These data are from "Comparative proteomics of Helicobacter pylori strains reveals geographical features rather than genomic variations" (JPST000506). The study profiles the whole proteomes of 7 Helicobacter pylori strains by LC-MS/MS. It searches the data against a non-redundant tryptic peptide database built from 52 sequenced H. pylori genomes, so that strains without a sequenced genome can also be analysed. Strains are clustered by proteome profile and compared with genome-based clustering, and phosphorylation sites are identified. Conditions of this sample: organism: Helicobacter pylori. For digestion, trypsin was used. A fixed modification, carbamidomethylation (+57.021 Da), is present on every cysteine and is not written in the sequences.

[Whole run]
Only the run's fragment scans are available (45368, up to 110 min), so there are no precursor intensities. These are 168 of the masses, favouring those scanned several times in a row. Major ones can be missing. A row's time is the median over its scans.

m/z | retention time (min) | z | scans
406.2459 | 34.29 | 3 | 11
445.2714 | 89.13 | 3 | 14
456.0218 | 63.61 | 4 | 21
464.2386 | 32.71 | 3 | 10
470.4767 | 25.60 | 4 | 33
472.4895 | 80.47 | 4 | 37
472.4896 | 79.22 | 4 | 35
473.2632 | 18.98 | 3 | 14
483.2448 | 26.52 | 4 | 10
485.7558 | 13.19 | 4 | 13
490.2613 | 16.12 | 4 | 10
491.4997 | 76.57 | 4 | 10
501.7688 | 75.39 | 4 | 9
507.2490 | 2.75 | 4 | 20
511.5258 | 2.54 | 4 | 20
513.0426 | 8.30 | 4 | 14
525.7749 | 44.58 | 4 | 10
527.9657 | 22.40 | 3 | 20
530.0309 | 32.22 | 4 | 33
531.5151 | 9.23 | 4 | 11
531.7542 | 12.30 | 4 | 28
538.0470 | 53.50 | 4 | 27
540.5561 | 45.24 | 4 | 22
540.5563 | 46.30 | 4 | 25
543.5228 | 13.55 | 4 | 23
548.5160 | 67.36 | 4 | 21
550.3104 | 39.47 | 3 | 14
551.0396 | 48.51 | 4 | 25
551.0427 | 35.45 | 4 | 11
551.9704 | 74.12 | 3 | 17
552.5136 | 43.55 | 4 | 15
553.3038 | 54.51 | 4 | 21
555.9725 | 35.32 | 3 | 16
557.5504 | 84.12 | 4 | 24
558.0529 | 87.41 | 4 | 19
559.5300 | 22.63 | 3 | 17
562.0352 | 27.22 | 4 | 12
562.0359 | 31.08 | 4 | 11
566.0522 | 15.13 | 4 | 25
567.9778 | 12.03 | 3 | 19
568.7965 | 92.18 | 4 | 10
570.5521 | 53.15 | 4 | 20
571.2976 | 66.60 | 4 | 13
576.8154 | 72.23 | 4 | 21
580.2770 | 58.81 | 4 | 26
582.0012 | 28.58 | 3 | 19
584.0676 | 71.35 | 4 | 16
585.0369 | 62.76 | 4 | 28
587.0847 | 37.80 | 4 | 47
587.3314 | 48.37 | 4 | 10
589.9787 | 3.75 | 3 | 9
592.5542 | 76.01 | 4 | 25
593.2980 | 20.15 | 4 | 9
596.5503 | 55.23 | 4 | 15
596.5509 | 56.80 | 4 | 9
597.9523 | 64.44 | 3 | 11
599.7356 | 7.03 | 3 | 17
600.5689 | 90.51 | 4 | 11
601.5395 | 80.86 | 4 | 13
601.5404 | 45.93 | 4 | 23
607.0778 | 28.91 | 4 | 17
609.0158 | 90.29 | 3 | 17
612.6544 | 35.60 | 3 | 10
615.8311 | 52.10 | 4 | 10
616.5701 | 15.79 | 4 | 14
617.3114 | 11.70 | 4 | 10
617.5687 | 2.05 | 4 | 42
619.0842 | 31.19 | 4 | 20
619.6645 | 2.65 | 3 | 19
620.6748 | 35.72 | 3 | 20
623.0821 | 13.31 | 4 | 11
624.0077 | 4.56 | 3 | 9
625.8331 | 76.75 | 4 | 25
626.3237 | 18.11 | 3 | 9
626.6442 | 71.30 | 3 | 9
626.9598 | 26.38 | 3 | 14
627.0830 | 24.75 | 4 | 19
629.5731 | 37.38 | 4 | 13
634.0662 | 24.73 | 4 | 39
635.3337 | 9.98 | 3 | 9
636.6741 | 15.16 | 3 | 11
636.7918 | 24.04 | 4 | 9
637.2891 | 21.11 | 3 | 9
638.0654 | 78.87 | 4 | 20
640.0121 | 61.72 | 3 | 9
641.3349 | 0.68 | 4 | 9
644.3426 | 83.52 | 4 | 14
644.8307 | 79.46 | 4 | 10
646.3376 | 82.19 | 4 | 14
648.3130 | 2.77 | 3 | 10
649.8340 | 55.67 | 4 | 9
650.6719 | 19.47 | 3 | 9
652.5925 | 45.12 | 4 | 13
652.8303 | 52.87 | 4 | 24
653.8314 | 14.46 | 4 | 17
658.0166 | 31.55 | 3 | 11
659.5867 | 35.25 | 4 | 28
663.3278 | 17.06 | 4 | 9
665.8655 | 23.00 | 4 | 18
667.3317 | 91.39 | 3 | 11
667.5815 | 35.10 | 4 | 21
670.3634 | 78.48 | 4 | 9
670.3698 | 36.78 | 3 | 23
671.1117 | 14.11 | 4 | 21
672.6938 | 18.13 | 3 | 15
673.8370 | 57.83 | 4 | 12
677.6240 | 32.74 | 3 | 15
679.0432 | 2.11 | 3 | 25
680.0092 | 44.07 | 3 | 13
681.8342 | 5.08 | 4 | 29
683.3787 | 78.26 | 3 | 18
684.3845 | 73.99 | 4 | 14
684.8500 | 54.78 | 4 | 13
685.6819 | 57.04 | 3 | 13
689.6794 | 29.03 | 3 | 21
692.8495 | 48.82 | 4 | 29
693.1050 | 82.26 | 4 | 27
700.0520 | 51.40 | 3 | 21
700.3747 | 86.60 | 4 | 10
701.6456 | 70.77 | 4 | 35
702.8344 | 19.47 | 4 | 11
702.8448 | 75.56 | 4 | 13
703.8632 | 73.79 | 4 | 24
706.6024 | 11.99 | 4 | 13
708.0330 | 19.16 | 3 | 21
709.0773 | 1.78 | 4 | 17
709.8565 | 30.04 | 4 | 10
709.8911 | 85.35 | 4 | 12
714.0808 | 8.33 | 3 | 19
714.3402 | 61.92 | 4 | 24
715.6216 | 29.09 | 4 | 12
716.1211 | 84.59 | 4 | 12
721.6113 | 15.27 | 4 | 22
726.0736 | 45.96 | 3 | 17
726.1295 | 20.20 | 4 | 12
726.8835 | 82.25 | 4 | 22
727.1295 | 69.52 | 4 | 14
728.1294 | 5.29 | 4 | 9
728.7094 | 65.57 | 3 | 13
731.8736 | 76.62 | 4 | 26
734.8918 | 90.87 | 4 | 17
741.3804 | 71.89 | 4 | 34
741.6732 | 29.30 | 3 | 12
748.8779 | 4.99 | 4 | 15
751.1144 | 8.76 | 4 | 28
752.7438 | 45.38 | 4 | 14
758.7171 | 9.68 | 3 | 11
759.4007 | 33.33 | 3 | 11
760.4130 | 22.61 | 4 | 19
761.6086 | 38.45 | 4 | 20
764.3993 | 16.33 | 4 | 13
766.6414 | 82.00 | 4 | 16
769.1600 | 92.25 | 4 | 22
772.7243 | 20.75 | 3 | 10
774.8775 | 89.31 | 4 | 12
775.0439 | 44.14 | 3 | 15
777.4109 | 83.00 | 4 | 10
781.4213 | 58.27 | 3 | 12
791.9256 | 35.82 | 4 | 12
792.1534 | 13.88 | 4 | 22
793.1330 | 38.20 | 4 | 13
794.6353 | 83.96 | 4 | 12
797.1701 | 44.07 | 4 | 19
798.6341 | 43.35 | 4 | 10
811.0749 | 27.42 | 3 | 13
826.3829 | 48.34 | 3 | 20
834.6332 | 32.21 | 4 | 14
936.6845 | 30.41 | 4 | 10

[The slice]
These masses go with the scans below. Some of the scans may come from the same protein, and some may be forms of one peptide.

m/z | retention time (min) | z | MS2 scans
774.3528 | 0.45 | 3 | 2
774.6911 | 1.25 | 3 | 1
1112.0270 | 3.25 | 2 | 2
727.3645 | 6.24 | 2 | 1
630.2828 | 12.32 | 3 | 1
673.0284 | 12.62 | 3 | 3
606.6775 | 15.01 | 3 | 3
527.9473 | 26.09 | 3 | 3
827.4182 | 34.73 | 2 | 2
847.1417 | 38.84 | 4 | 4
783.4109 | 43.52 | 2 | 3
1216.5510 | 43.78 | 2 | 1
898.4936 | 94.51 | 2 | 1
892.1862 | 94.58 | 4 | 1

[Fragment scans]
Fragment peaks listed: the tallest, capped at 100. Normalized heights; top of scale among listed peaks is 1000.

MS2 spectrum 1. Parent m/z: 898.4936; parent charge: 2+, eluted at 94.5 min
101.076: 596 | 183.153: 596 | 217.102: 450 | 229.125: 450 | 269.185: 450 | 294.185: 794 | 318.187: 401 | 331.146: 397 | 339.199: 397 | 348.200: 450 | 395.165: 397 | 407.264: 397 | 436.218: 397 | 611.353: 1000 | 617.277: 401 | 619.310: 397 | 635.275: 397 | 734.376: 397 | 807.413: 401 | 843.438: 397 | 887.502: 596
Putative peptide: DLPLQASALYLGFLFK
Certainty: 90%
Protein: Biotin--[acetyl-CoA-carboxylase] ligase (HG562_05540, A0AAE7P8A4)
Identified fragments:
y2	294.185
y3	407.264
y5	611.353
y7	887.502
internal LGF	318.187
internal PLQ	339.199

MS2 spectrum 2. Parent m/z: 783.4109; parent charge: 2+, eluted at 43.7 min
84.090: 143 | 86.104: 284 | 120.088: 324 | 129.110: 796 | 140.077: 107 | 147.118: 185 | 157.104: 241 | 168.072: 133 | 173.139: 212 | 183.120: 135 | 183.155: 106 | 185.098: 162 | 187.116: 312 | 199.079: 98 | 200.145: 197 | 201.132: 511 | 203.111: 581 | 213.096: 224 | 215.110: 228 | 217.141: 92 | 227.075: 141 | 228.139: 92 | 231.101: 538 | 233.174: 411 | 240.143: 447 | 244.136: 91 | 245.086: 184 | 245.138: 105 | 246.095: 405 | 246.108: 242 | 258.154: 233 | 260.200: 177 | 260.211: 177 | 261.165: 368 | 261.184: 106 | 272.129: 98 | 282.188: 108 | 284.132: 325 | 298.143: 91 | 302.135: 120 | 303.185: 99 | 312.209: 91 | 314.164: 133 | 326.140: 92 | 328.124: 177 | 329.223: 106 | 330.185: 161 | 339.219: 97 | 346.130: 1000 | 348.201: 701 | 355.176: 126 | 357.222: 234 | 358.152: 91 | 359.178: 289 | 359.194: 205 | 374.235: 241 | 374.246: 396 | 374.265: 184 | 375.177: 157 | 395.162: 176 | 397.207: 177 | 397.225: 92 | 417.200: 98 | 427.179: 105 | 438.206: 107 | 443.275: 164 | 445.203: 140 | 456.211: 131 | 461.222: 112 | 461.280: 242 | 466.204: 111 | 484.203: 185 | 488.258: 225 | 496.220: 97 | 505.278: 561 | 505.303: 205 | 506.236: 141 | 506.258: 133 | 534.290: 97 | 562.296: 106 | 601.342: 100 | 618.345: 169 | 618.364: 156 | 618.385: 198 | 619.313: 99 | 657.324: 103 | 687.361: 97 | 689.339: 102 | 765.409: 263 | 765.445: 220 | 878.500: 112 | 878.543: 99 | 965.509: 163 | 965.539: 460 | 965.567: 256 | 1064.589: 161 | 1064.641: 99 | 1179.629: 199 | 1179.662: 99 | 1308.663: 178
Putative peptide: GVTEDVSLFIMNLK
Certainty: 99%
Protein: DNA-directed RNA polymerase subunit alpha (rpoA, A0ABD6HIY0)
Identified fragments:
y1	147.118
y2	260.200
y3	374.235
y4	505.278
y5	618.364
y6	765.445
y7	878.500
y8	965.539
y9	1064.641
y10	1179.629
y11	1308.663
b3	258.154
y3-NH3	357.222
y4-NH3	488.258
y5-NH3	601.342
b3-H2O	240.143
b5-H2O	484.203

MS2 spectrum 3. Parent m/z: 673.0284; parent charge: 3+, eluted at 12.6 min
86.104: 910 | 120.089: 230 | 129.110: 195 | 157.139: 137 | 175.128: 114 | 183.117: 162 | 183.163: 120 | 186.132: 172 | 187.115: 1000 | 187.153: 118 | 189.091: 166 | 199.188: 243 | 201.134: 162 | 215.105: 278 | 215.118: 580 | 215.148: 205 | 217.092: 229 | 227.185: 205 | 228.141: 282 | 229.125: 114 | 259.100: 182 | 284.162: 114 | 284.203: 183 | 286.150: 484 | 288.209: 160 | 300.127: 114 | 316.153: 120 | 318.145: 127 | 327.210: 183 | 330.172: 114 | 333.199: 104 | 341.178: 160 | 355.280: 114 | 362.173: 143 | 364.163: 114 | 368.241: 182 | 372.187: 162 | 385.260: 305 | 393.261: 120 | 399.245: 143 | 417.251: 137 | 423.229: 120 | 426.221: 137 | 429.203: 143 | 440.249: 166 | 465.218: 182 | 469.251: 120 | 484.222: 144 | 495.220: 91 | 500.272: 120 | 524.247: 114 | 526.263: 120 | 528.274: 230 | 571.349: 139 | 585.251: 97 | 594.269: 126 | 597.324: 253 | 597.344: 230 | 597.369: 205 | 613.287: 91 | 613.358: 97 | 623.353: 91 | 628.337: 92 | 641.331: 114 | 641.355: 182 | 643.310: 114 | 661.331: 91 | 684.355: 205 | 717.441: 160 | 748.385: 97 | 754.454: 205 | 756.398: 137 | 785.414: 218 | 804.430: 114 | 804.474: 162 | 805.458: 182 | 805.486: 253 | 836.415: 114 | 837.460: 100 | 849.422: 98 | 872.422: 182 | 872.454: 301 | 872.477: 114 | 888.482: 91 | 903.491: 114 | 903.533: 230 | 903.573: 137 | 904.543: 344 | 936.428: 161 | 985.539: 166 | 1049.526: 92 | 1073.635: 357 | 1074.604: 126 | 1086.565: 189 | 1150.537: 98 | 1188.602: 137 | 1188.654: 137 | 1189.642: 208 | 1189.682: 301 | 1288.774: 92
Putative peptide: ILGVEEIITLSTSPM(ox)ELR
Certainty: 90%
Protein: Urease accessory protein UreF (ureF, A0A7K1NZ16)
Identified fragments:
y2	288.209
y3	417.251
y5	661.331
y6	748.385
y7	849.422
y8	936.428
y9	1049.526
y10	1150.537
b2	227.185
b3	284.203
b6	641.355
b7	754.454
y3-H2O	399.245
y5-CH4SO	597.344
y5-H2O	643.310
y7-CH4SO	785.414
y8-CH4SO	872.454
y9-CH4SO	985.539
b6-H2O	623.353
a2	199.188
a6	613.358

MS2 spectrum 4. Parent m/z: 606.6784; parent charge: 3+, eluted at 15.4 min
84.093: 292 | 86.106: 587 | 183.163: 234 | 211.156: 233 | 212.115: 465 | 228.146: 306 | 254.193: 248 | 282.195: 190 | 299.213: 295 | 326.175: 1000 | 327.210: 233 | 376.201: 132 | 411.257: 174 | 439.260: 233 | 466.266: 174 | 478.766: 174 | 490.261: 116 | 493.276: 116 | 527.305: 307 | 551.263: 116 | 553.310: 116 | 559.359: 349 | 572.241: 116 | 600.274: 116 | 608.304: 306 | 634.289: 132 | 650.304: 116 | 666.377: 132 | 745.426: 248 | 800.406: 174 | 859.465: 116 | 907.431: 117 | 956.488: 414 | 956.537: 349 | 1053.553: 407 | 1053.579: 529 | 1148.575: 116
Putative peptide: IGGVPLDLPPNWLEGLK
Certainty: 90%
Protein: NADH-quinone oxidoreductase subunit D (nuoD, Q9ZJW4)
Identified fragments:
y5	559.359
y6	745.426
y7	859.465
y8	956.537
y8^2+	478.766
y9	1053.579
y9^2+	527.305
b3	228.146
b4	327.210
y3-H2O	299.213
internal PLD	326.175
internal PLDL	439.260

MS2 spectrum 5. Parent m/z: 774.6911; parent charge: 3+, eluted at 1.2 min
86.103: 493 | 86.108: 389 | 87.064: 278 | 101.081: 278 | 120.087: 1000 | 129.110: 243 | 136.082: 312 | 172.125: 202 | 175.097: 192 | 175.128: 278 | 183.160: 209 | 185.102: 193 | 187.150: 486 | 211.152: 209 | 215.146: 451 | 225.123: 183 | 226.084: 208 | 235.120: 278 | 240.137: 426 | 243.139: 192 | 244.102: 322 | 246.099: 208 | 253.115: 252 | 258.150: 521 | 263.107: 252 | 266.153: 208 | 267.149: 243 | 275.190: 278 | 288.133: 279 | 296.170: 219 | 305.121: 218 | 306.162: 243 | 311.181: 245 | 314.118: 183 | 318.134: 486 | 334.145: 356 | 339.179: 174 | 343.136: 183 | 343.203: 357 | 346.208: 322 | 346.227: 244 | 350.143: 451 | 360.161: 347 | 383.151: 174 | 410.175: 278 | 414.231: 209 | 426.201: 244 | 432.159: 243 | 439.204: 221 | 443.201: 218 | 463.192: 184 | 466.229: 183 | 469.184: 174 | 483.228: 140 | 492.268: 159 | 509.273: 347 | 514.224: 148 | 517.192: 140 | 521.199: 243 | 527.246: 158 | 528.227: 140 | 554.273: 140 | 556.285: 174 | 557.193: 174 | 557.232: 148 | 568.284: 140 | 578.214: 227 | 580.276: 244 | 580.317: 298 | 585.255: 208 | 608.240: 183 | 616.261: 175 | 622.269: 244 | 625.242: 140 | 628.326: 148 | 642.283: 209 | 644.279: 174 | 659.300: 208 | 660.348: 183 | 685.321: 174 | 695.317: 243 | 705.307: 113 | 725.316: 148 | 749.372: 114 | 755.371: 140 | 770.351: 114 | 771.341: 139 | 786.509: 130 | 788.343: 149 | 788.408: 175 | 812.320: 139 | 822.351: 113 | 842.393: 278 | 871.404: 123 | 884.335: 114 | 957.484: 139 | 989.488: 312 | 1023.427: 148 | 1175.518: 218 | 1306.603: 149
Putative peptide: TLQAMNELDMGEFFN(deam)AYAQK
Certainty: 99%
Protein: Urease accessory protein UreF (ureF, A0A7K1NZ16)
Identified fragments:
y3	346.208
y4	509.273
y5	580.317
y6	695.317
y7	842.393
y8	989.488
y10	1175.518
y11	1306.603
b2	215.146
b3	343.203
b4	414.231
b6	659.300
b7	788.343
y2-NH3	258.150
b5-H2O	527.246
b6-NH3	642.283
b7-H2O	770.351
b7-NH3	771.341
a2	187.150
internal GEF	334.145
internal LDM	360.161
internal FFN(deam)	410.175

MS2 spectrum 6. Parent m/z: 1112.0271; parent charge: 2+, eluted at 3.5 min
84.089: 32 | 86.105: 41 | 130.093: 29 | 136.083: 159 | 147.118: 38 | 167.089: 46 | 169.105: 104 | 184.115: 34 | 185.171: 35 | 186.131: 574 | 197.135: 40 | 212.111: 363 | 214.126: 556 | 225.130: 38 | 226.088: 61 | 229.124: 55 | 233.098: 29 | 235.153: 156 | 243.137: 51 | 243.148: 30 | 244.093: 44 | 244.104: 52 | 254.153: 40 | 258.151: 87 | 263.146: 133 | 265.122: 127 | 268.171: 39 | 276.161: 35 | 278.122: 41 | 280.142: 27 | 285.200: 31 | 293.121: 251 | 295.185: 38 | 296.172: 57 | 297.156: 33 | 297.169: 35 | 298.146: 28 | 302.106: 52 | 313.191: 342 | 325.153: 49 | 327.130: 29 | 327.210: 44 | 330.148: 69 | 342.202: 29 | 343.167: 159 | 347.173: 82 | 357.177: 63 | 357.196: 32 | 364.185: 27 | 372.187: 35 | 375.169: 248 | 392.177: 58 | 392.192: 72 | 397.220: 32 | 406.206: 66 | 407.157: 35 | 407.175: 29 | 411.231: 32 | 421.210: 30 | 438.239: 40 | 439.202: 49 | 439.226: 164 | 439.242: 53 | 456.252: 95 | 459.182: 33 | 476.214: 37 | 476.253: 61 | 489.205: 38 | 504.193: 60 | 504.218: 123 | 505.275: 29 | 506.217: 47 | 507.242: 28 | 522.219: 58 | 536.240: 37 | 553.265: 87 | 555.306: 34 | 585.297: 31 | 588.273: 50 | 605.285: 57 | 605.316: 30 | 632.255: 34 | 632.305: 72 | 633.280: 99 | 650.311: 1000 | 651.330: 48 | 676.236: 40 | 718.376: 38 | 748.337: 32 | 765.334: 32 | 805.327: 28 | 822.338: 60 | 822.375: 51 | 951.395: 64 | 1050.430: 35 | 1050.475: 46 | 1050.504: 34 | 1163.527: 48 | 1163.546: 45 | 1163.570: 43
Putative peptide: NVVYEIENVLVEGDPNYEK
Certainty: 99%
Protein: DNA-directed RNA polymerase subunit alpha (rpoA, A0ABD6HIY0)
Identified fragments:
y1	147.118
y2	276.161
y3	439.226
y4	553.265
y5	650.311
y6	765.334
y7	822.375
y8	951.395
y9	1050.475
y10	1163.546
b2	214.126
b3	313.191
b4	476.253
b5	605.285
b6	718.376
y2-H2O	258.151
y3-H2O	421.210
y4-NH3	536.240
y5-H2O	632.305
y5-NH3	633.280
y6-NH3	748.337
y7-NH3	805.327
b3-H2O	295.185
b3-NH3	296.172
b5-NH3	588.273
a2	186.131
a3	285.200
internal EN-H2O	226.088
internal VE	229.124
internal EI	243.137
internal EN	244.093
internal ENV-H2O	325.153
internal DPN	327.130
internal NVL	327.210
internal LVE	342.202
internal ENV	343.167
internal IEN	357.177
internal PNY	375.169
internal VYE	392.177
internal YEI	406.206
internal NYE	407.157
internal IENV	456.252
internal PNYE	504.218
internal VYEI	505.275

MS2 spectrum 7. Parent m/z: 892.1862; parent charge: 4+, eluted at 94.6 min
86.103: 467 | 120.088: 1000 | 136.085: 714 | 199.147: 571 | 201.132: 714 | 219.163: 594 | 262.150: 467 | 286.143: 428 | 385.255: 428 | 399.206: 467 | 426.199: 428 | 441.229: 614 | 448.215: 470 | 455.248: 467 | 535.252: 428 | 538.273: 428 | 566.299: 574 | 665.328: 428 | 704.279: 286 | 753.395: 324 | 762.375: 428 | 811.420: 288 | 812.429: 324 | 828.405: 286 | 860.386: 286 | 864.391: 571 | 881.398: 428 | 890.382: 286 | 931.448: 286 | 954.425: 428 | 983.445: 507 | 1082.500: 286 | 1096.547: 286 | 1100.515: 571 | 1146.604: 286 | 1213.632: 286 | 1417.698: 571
Putative peptide: VVVSNIENYGAFVDIGNDIEGFLHVSEISWDK
Certainty: 90%
Protein: a variant or close relative of Small ribosomal subunit protein bS1 (rpsA, P56008)
Identified fragments:
y2	262.150
y3	448.215
y4	535.252
y7	864.391
y9	1100.515
y10	1213.632
y12	1417.698
b2	199.147
b4	385.255
b11	1146.604
y9-H2O	1082.500
internal DIG	286.143
internal GFLH	455.248

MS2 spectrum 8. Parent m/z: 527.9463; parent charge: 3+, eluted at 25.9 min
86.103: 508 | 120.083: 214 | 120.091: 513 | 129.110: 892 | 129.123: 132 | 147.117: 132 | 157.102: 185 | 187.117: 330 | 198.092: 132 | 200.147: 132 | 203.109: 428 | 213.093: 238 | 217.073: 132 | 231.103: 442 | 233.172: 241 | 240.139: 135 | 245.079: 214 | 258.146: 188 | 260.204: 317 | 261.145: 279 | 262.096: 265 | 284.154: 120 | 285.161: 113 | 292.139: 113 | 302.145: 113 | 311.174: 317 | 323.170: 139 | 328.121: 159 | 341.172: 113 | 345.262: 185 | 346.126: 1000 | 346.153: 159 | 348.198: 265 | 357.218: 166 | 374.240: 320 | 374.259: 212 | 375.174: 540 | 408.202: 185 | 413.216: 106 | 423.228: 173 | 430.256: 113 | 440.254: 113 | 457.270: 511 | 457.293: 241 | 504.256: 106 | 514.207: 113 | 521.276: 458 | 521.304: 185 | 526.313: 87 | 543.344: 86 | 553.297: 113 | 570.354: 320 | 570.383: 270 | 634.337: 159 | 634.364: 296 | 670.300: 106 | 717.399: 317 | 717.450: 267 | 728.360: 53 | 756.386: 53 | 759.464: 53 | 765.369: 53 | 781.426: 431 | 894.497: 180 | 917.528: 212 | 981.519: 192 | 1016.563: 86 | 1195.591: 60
Relative to scan 2, the neutral mass is about 16.01 Da heavier. Shared peaks include scan 2's y1, y2 and y3. Shifted by that mass: scan 2's y4 to 521.276, y5 to 634.364, y7 to 894.497.
Putative peptide: GVTEDVSLFIM(ox)NLK
Certainty: 99%
Protein: DNA-directed RNA polymerase subunit alpha (rpoA, A0ABD6HIY0)
Identified fragments:
y1	147.117
y2	260.204
y3	374.240
y4	521.276
y4^2+	261.145
y5	634.364
y6	781.426
y7	894.497
y8	981.519
b2	157.102
b3	258.146
y3-NH3	357.218
y4-NH3	504.256
y5-CH4SO	570.354
b3-H2O	240.139
b7-H2O	670.300
internal TED	346.126
internal SLF	348.198
internal IM(ox)N	375.174
internal FIM(ox)	408.202
immonium F	120.083

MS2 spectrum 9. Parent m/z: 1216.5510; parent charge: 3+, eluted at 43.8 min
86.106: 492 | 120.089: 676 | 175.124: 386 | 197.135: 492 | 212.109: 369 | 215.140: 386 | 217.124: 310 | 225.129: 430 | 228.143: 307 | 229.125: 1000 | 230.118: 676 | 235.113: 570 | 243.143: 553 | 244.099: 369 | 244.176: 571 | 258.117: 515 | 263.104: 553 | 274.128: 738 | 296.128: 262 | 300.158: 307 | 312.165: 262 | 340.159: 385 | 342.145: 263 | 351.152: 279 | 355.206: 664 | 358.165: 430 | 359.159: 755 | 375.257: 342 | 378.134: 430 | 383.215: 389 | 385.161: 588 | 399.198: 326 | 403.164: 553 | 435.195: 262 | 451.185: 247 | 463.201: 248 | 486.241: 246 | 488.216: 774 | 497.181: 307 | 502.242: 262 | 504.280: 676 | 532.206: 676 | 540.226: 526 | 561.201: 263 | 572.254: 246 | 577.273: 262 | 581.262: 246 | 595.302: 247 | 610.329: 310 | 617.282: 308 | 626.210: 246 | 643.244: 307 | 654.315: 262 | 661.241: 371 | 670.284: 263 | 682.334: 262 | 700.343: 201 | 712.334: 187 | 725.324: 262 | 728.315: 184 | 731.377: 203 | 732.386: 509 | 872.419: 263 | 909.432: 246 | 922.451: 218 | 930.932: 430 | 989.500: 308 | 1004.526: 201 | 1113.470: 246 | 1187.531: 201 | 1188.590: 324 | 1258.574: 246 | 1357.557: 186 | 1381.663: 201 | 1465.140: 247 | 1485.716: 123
Putative peptide: ELDFDVPVGNYGDSYDRYCLYMLEIDESIR isolated at M+1
Certainty: 50%
Runners-up: ELDFDVPVGN(deam)YGDSYDRYCLYMLEIDESIR (prob. 35%); something unlisted (prob. 15%)
Protein: NADH-quinone oxidoreductase subunit D (nuoD, Q9ZJW4), if the peptide is right
Identified fragments (first sequence):
y1	175.124
y4	504.280
y6	732.386
y11	1381.663
y14^2+	930.932
y17^2+	1113.470
b2	243.143
b3	358.165
y11-H2O^2+	682.334
y14-NH3^2+	922.451
y22-H2O^2+	1357.557
b2-H2O	225.129
b3-H2O	340.159
a2	215.140

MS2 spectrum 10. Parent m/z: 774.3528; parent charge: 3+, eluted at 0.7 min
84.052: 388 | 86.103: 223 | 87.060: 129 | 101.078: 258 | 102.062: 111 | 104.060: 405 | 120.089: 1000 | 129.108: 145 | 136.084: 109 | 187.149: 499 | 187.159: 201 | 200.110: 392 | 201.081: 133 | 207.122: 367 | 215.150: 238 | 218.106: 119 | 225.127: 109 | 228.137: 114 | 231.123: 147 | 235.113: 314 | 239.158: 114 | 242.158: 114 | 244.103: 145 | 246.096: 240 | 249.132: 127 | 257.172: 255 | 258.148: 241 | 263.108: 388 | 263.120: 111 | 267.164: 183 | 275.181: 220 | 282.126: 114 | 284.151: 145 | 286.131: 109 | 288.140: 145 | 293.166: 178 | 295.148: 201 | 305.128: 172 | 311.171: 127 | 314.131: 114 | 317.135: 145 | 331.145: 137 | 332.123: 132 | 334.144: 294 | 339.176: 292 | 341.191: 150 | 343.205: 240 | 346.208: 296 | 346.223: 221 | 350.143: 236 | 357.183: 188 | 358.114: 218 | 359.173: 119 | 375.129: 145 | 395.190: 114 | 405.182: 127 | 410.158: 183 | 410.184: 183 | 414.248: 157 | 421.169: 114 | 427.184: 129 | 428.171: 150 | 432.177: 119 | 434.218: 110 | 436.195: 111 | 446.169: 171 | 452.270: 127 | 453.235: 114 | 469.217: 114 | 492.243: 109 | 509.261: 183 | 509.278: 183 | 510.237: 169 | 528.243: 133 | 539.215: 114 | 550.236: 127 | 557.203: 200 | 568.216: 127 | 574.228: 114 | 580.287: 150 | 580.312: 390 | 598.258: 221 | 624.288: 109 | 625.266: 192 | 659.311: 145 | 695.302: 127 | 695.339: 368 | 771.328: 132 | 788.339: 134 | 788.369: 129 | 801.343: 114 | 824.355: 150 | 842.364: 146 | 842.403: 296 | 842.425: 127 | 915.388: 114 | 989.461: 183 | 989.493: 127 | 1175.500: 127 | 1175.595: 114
Compared with scan 5, this peptide measures about 1.01 Da lighter. Shared peaks include that scan's b3, b6, y3, y4 and y5.
Putative peptide: TLQAMNELDMGEFFNAYAQK
Certainty: 90%
Protein: Urease accessory protein UreF (ureF, A0A7K1NZ16)
Identified fragments:
y2	275.181
y3	346.208
y4	509.278
y5	580.312
b3	343.205
b4	414.248
b6	659.311
b7	788.369
y2-NH3	258.148
y4-NH3	492.243
y6-NH3^2+	339.176
b5-NH3	528.243
b7-NH3	771.328
a2	187.149

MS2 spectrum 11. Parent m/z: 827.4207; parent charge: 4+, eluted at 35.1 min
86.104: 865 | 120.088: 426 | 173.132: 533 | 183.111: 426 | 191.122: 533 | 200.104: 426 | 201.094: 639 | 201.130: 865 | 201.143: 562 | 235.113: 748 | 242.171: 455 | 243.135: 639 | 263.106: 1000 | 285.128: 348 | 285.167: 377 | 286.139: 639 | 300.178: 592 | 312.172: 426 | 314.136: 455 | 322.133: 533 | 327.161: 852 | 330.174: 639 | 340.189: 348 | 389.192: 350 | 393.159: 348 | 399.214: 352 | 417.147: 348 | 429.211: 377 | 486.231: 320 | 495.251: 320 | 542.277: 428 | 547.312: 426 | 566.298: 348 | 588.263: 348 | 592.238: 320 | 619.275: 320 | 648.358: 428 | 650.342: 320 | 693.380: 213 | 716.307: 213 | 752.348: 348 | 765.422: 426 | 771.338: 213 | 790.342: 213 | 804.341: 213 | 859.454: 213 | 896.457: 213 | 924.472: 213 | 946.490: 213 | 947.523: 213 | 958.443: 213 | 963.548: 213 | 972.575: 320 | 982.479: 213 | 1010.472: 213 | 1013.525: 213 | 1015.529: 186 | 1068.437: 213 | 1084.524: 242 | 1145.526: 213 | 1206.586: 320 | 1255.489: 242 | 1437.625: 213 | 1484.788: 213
Putative peptide: unidentified

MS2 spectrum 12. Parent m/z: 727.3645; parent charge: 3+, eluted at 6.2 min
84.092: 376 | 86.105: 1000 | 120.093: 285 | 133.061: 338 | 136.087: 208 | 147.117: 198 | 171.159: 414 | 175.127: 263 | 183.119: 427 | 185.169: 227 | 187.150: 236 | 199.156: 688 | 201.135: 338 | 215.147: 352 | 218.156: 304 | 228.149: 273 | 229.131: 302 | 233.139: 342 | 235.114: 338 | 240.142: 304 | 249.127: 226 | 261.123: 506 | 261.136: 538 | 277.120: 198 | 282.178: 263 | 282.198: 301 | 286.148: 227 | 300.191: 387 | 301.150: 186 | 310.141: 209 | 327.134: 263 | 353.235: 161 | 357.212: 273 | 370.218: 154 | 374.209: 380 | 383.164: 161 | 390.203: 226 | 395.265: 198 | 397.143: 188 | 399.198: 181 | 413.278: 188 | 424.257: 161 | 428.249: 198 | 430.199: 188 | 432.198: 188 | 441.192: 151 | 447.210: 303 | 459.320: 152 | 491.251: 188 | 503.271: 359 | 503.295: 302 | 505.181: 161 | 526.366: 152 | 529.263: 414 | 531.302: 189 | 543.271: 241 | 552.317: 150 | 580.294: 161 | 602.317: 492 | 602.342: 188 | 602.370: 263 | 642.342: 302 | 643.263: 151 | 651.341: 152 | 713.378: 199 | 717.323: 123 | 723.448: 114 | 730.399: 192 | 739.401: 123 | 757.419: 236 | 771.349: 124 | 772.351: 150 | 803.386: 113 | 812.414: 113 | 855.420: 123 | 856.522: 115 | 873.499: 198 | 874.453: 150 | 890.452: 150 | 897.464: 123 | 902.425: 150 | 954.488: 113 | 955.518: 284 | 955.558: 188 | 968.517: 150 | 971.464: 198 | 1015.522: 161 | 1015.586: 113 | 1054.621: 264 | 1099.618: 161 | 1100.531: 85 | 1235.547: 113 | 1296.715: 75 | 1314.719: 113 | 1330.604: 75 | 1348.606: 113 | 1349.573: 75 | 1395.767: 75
Putative peptide: DEVPYLILETDCQVGDIAK isolated at M+2
Certainty: 90%
Protein: Uncharacterized protein (F7218_05550, A0A7K1P1F8)
Identified fragments:
y1	147.117
y2	218.156
y5	503.271
y6	602.342
y7	730.399
y8	890.452
y11	1235.547
y12	1348.606
b4	441.192
b6	717.323
y4-H2O	428.249
y7-NH3	713.378
y12-H2O	1330.604
b7-H2O	812.414

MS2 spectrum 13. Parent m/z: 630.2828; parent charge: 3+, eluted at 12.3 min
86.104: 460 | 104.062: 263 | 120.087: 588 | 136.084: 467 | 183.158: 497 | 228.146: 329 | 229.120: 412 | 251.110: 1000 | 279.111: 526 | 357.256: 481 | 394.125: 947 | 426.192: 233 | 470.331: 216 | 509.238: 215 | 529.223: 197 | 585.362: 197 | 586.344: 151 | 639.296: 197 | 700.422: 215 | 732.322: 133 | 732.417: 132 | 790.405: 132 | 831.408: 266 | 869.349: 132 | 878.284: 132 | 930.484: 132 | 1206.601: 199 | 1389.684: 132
Putative peptide: DYDYILDCMDDLPIK
Certainty: 90%
Protein: Molybdopterin biosynthesis protein (BCM300_00784, A0A238GVI4)
Identified fragments:
y3	357.256
y4	470.331
y5	585.362
y7	831.408
b3	394.125
a2	251.110

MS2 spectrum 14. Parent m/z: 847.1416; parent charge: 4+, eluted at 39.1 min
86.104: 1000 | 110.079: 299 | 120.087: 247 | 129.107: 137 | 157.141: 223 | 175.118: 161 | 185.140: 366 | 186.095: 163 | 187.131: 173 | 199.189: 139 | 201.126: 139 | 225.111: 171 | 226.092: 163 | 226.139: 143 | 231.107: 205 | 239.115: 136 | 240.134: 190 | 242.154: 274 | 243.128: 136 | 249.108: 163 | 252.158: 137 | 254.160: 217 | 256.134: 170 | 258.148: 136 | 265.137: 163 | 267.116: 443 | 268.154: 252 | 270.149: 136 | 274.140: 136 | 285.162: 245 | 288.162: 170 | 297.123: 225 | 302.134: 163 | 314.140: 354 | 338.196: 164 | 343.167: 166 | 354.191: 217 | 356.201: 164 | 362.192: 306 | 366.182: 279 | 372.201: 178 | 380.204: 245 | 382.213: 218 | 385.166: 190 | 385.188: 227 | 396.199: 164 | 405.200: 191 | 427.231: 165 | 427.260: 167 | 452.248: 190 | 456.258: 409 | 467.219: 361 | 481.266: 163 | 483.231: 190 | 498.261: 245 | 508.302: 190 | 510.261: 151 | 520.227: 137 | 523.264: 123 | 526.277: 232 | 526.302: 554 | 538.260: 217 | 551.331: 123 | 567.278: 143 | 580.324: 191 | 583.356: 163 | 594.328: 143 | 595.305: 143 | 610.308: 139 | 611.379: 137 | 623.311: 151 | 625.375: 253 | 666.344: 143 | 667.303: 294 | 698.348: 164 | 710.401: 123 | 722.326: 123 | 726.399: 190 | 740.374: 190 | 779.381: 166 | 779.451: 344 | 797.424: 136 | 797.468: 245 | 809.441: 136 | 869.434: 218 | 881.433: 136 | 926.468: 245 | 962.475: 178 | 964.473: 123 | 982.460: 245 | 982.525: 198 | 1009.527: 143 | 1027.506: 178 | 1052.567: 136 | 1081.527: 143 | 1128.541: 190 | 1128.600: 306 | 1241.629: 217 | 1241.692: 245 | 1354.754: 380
Putative peptide: none found

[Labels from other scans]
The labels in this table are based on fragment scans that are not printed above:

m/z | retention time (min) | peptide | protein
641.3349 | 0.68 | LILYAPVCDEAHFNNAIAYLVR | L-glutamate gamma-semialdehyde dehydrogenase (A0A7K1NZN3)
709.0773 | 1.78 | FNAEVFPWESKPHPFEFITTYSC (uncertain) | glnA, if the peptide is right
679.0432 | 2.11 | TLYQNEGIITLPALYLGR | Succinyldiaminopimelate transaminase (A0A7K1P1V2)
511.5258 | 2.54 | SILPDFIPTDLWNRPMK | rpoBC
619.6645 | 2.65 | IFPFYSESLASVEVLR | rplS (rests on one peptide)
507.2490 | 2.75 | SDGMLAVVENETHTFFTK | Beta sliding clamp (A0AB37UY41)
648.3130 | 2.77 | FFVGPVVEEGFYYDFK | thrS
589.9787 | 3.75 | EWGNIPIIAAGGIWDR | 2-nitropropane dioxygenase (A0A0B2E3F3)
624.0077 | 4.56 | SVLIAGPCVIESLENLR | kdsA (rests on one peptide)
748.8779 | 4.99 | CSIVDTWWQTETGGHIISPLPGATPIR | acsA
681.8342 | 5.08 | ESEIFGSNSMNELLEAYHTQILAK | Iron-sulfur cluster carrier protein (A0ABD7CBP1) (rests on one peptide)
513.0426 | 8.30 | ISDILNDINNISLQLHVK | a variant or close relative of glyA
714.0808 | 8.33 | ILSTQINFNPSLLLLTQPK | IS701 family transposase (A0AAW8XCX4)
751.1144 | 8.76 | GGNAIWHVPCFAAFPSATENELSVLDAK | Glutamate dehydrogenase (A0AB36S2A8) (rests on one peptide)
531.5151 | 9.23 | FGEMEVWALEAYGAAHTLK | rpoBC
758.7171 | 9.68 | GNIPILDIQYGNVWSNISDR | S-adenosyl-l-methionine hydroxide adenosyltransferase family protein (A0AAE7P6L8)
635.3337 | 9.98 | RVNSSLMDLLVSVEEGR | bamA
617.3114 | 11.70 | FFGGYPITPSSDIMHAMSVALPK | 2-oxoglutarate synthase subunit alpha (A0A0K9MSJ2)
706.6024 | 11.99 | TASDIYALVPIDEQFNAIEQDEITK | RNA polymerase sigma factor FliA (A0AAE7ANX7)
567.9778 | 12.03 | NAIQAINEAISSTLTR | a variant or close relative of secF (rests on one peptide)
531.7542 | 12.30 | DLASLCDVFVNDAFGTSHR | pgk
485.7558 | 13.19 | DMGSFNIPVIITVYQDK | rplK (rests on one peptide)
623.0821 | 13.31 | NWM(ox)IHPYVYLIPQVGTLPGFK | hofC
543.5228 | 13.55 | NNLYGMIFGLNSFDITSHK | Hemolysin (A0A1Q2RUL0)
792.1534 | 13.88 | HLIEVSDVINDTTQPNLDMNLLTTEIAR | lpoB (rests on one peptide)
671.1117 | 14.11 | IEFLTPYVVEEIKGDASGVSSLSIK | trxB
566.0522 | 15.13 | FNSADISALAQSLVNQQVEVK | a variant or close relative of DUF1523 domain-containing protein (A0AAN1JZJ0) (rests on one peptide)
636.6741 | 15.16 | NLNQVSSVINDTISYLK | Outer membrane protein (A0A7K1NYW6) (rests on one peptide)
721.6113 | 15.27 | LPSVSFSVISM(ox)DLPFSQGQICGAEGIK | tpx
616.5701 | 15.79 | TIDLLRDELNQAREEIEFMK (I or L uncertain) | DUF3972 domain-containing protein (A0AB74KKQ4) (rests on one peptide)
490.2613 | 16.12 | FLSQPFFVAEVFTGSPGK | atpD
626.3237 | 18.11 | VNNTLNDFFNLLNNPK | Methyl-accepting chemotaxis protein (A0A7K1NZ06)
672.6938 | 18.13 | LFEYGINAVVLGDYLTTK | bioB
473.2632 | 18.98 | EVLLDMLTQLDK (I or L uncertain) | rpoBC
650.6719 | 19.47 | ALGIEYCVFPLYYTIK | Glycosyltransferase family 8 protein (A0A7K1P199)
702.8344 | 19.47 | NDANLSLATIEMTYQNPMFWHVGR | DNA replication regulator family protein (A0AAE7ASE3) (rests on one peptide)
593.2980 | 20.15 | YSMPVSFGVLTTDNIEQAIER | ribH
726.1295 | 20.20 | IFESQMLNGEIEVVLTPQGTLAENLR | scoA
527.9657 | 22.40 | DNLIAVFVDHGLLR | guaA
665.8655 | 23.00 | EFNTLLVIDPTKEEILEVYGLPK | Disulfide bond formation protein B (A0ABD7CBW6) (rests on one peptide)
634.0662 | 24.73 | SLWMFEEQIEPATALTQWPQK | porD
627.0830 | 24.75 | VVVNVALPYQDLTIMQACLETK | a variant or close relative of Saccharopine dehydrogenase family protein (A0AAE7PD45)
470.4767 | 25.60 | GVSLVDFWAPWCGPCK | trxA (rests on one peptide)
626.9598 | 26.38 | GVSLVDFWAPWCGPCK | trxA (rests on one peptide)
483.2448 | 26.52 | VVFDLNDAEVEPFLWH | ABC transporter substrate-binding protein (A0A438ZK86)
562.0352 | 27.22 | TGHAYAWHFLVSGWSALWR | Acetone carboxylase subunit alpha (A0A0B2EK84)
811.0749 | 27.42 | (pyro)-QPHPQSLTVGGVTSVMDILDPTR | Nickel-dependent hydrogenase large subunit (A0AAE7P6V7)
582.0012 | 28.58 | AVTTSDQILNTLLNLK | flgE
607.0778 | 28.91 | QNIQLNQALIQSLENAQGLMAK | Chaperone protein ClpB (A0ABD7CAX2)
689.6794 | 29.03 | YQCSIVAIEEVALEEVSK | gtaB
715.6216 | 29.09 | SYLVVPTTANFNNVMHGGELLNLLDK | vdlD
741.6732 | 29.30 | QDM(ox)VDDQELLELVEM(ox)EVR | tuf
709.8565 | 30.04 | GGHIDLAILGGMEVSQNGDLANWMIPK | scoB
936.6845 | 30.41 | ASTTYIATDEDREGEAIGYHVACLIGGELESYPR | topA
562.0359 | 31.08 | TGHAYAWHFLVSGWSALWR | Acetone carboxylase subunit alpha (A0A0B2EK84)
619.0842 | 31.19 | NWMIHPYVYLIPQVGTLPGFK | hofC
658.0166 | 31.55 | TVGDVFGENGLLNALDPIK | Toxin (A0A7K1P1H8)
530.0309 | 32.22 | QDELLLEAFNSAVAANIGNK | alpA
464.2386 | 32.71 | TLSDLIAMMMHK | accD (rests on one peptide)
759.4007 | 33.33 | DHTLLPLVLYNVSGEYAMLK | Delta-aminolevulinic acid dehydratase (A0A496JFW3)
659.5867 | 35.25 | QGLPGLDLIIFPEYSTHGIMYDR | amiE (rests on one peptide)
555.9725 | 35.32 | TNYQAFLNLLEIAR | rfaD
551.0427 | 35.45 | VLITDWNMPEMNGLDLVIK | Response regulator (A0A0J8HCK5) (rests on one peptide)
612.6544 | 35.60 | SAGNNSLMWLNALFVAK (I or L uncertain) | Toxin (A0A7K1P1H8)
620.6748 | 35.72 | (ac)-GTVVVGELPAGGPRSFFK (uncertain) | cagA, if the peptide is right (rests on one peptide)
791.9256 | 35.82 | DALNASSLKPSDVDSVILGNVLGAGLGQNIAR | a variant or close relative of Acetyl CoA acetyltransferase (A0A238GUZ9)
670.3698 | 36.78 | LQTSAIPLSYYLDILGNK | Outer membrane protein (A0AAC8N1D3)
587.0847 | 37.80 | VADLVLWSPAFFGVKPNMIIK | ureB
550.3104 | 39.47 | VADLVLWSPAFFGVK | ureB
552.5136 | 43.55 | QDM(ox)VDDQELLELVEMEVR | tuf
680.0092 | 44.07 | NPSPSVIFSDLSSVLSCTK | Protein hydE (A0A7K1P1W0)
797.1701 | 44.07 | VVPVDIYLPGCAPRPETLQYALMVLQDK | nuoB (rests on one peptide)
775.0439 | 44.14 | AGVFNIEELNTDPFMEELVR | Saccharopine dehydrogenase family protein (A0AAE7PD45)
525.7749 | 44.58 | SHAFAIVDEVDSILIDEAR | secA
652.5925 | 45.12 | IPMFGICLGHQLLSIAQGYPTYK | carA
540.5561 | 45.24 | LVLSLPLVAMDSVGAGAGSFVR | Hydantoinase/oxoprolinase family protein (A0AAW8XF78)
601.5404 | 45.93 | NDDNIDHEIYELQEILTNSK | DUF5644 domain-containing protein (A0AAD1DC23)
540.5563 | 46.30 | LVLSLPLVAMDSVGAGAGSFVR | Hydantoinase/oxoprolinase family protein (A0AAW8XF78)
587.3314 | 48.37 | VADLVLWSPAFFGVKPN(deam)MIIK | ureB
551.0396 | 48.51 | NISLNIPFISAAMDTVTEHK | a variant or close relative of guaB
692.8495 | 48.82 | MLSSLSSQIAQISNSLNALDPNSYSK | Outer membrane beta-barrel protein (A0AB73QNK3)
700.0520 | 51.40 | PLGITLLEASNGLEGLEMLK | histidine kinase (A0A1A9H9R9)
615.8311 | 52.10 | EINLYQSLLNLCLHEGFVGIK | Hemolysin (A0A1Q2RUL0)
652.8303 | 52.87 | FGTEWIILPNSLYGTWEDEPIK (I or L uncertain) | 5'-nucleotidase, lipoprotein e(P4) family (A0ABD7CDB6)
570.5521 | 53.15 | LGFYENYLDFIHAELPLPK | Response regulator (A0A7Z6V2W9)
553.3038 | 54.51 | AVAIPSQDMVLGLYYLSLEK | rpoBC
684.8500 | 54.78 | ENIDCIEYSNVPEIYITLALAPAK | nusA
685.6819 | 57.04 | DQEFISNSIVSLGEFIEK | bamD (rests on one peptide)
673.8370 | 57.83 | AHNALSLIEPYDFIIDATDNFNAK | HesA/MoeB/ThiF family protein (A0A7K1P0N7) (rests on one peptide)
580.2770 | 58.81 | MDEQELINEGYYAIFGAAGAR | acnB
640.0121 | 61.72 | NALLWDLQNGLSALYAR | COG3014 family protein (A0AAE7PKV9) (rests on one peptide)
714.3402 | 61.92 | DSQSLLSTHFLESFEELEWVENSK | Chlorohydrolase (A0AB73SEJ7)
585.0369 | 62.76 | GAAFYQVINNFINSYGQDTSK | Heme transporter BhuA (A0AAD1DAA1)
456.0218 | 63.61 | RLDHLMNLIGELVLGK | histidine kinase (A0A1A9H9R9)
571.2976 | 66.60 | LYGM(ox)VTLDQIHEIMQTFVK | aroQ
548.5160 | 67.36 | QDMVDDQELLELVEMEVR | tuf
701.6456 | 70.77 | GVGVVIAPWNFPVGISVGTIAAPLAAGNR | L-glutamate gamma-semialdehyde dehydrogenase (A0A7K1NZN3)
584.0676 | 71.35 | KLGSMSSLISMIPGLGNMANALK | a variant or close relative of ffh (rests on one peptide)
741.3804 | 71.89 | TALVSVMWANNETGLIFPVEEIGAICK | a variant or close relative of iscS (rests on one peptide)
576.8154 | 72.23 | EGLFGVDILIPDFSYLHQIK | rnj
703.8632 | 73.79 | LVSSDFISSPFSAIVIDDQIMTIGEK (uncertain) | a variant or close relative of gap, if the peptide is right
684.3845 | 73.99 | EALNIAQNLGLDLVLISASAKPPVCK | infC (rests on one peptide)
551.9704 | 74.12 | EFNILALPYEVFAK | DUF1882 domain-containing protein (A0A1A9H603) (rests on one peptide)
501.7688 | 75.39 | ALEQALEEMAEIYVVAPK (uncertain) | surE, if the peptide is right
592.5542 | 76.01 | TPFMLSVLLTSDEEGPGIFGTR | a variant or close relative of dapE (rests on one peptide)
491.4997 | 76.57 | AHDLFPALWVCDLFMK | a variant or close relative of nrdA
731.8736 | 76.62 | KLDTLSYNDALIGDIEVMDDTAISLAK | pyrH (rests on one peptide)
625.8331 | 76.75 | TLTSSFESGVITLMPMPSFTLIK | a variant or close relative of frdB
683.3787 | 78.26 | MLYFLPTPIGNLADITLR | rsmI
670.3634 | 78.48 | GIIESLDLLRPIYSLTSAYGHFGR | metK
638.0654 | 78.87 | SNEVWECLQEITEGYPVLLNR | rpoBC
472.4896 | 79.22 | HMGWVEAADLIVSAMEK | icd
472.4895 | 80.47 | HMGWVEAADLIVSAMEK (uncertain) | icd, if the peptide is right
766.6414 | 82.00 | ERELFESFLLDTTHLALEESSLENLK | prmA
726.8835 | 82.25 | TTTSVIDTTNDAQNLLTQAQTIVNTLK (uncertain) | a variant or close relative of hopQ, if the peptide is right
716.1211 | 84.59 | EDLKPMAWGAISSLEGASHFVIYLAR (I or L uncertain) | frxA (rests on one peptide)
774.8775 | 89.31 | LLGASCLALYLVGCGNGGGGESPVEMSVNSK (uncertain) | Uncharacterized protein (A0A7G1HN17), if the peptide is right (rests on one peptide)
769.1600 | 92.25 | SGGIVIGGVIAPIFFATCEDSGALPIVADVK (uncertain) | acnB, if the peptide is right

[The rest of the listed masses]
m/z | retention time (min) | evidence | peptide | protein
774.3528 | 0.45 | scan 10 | TLQAMNELDMGEFFNAYAQK | ureF
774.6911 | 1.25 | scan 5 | TLQAMNELDMGEFFN(deam)AYAQK | ureF
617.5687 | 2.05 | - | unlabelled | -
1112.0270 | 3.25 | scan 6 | NVVYEIENVLVEGDPNYEK | rpoA
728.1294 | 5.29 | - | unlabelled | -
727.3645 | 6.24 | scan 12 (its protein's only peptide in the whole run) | DEVPYLILETDCQVGDIAK isolated at M+2 | Uncharacterized protein (A0A7K1P1F8) (rests on one peptide)
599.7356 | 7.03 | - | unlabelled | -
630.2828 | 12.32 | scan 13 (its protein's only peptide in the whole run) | DYDYILDCMDDLPIK | Molybdopterin biosynthesis protein (A0A238GVI4) (rests on one peptide)
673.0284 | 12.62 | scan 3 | ILGVEEIITLSTSPM(ox)ELR | ureF
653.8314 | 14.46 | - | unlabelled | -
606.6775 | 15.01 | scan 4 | IGGVPLDLPPNWLEGLK | nuoD
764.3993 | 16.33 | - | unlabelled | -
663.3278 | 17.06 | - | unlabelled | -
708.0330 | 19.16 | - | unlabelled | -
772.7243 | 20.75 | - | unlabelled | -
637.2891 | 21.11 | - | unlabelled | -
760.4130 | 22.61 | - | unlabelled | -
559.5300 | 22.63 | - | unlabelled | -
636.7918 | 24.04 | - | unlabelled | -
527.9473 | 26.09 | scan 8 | GVTEDVSLFIM(ox)NLK | rpoA
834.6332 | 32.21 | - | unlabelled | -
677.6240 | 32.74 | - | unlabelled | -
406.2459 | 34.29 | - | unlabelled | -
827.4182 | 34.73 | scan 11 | unlabelled | -
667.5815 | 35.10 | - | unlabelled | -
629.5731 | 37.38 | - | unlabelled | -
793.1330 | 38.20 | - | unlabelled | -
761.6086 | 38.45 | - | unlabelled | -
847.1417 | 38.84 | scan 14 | unlabelled | -
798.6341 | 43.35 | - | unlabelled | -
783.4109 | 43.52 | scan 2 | GVTEDVSLFIMNLK | rpoA
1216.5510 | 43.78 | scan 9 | ELDFDVPVGNYGDSYDRYCLYMLEIDESIR isolated at M+1 (only a guess) | nuoD, if the peptide is right
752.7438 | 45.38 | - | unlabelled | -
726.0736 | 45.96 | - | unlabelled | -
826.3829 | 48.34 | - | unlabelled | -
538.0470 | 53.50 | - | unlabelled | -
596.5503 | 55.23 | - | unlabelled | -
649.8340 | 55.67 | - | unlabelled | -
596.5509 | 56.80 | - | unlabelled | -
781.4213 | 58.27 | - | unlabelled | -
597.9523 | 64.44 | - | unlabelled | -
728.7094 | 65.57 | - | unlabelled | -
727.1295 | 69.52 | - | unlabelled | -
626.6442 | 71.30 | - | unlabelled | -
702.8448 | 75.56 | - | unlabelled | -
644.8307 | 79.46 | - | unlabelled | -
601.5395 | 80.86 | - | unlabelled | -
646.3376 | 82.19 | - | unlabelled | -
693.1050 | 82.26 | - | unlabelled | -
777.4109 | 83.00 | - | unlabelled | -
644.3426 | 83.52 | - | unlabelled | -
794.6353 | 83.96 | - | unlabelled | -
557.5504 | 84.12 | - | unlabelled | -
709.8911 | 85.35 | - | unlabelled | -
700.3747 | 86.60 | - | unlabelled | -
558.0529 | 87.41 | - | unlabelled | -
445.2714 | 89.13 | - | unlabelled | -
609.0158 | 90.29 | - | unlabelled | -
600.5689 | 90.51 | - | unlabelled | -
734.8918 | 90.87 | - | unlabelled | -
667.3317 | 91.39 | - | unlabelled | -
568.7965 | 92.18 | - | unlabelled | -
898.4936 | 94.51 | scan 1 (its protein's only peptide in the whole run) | DLPLQASALYLGFLFK | Biotin--[acetyl-CoA-carboxylase] ligase (A0AAE7P8A4) (rests on one peptide)
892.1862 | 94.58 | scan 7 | VVVSNIENYGAFVDIGNDIEGFLHVSEISWDK | a variant or close relative of rpsA

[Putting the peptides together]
- Scans 2, 6 and 8: 2 peptides of DNA-directed RNA polymerase subunit alpha (rpoA, A0ABD6HIY0). These scans cover residues 73-86 and 185-203 of its 344 residues.
- Scans 3, 5 and 10: 2 peptides of Urease accessory protein UreF (ureF, A0A7K1NZ16). These scans cover residues 104-121 and 134-153 of its 254 residues.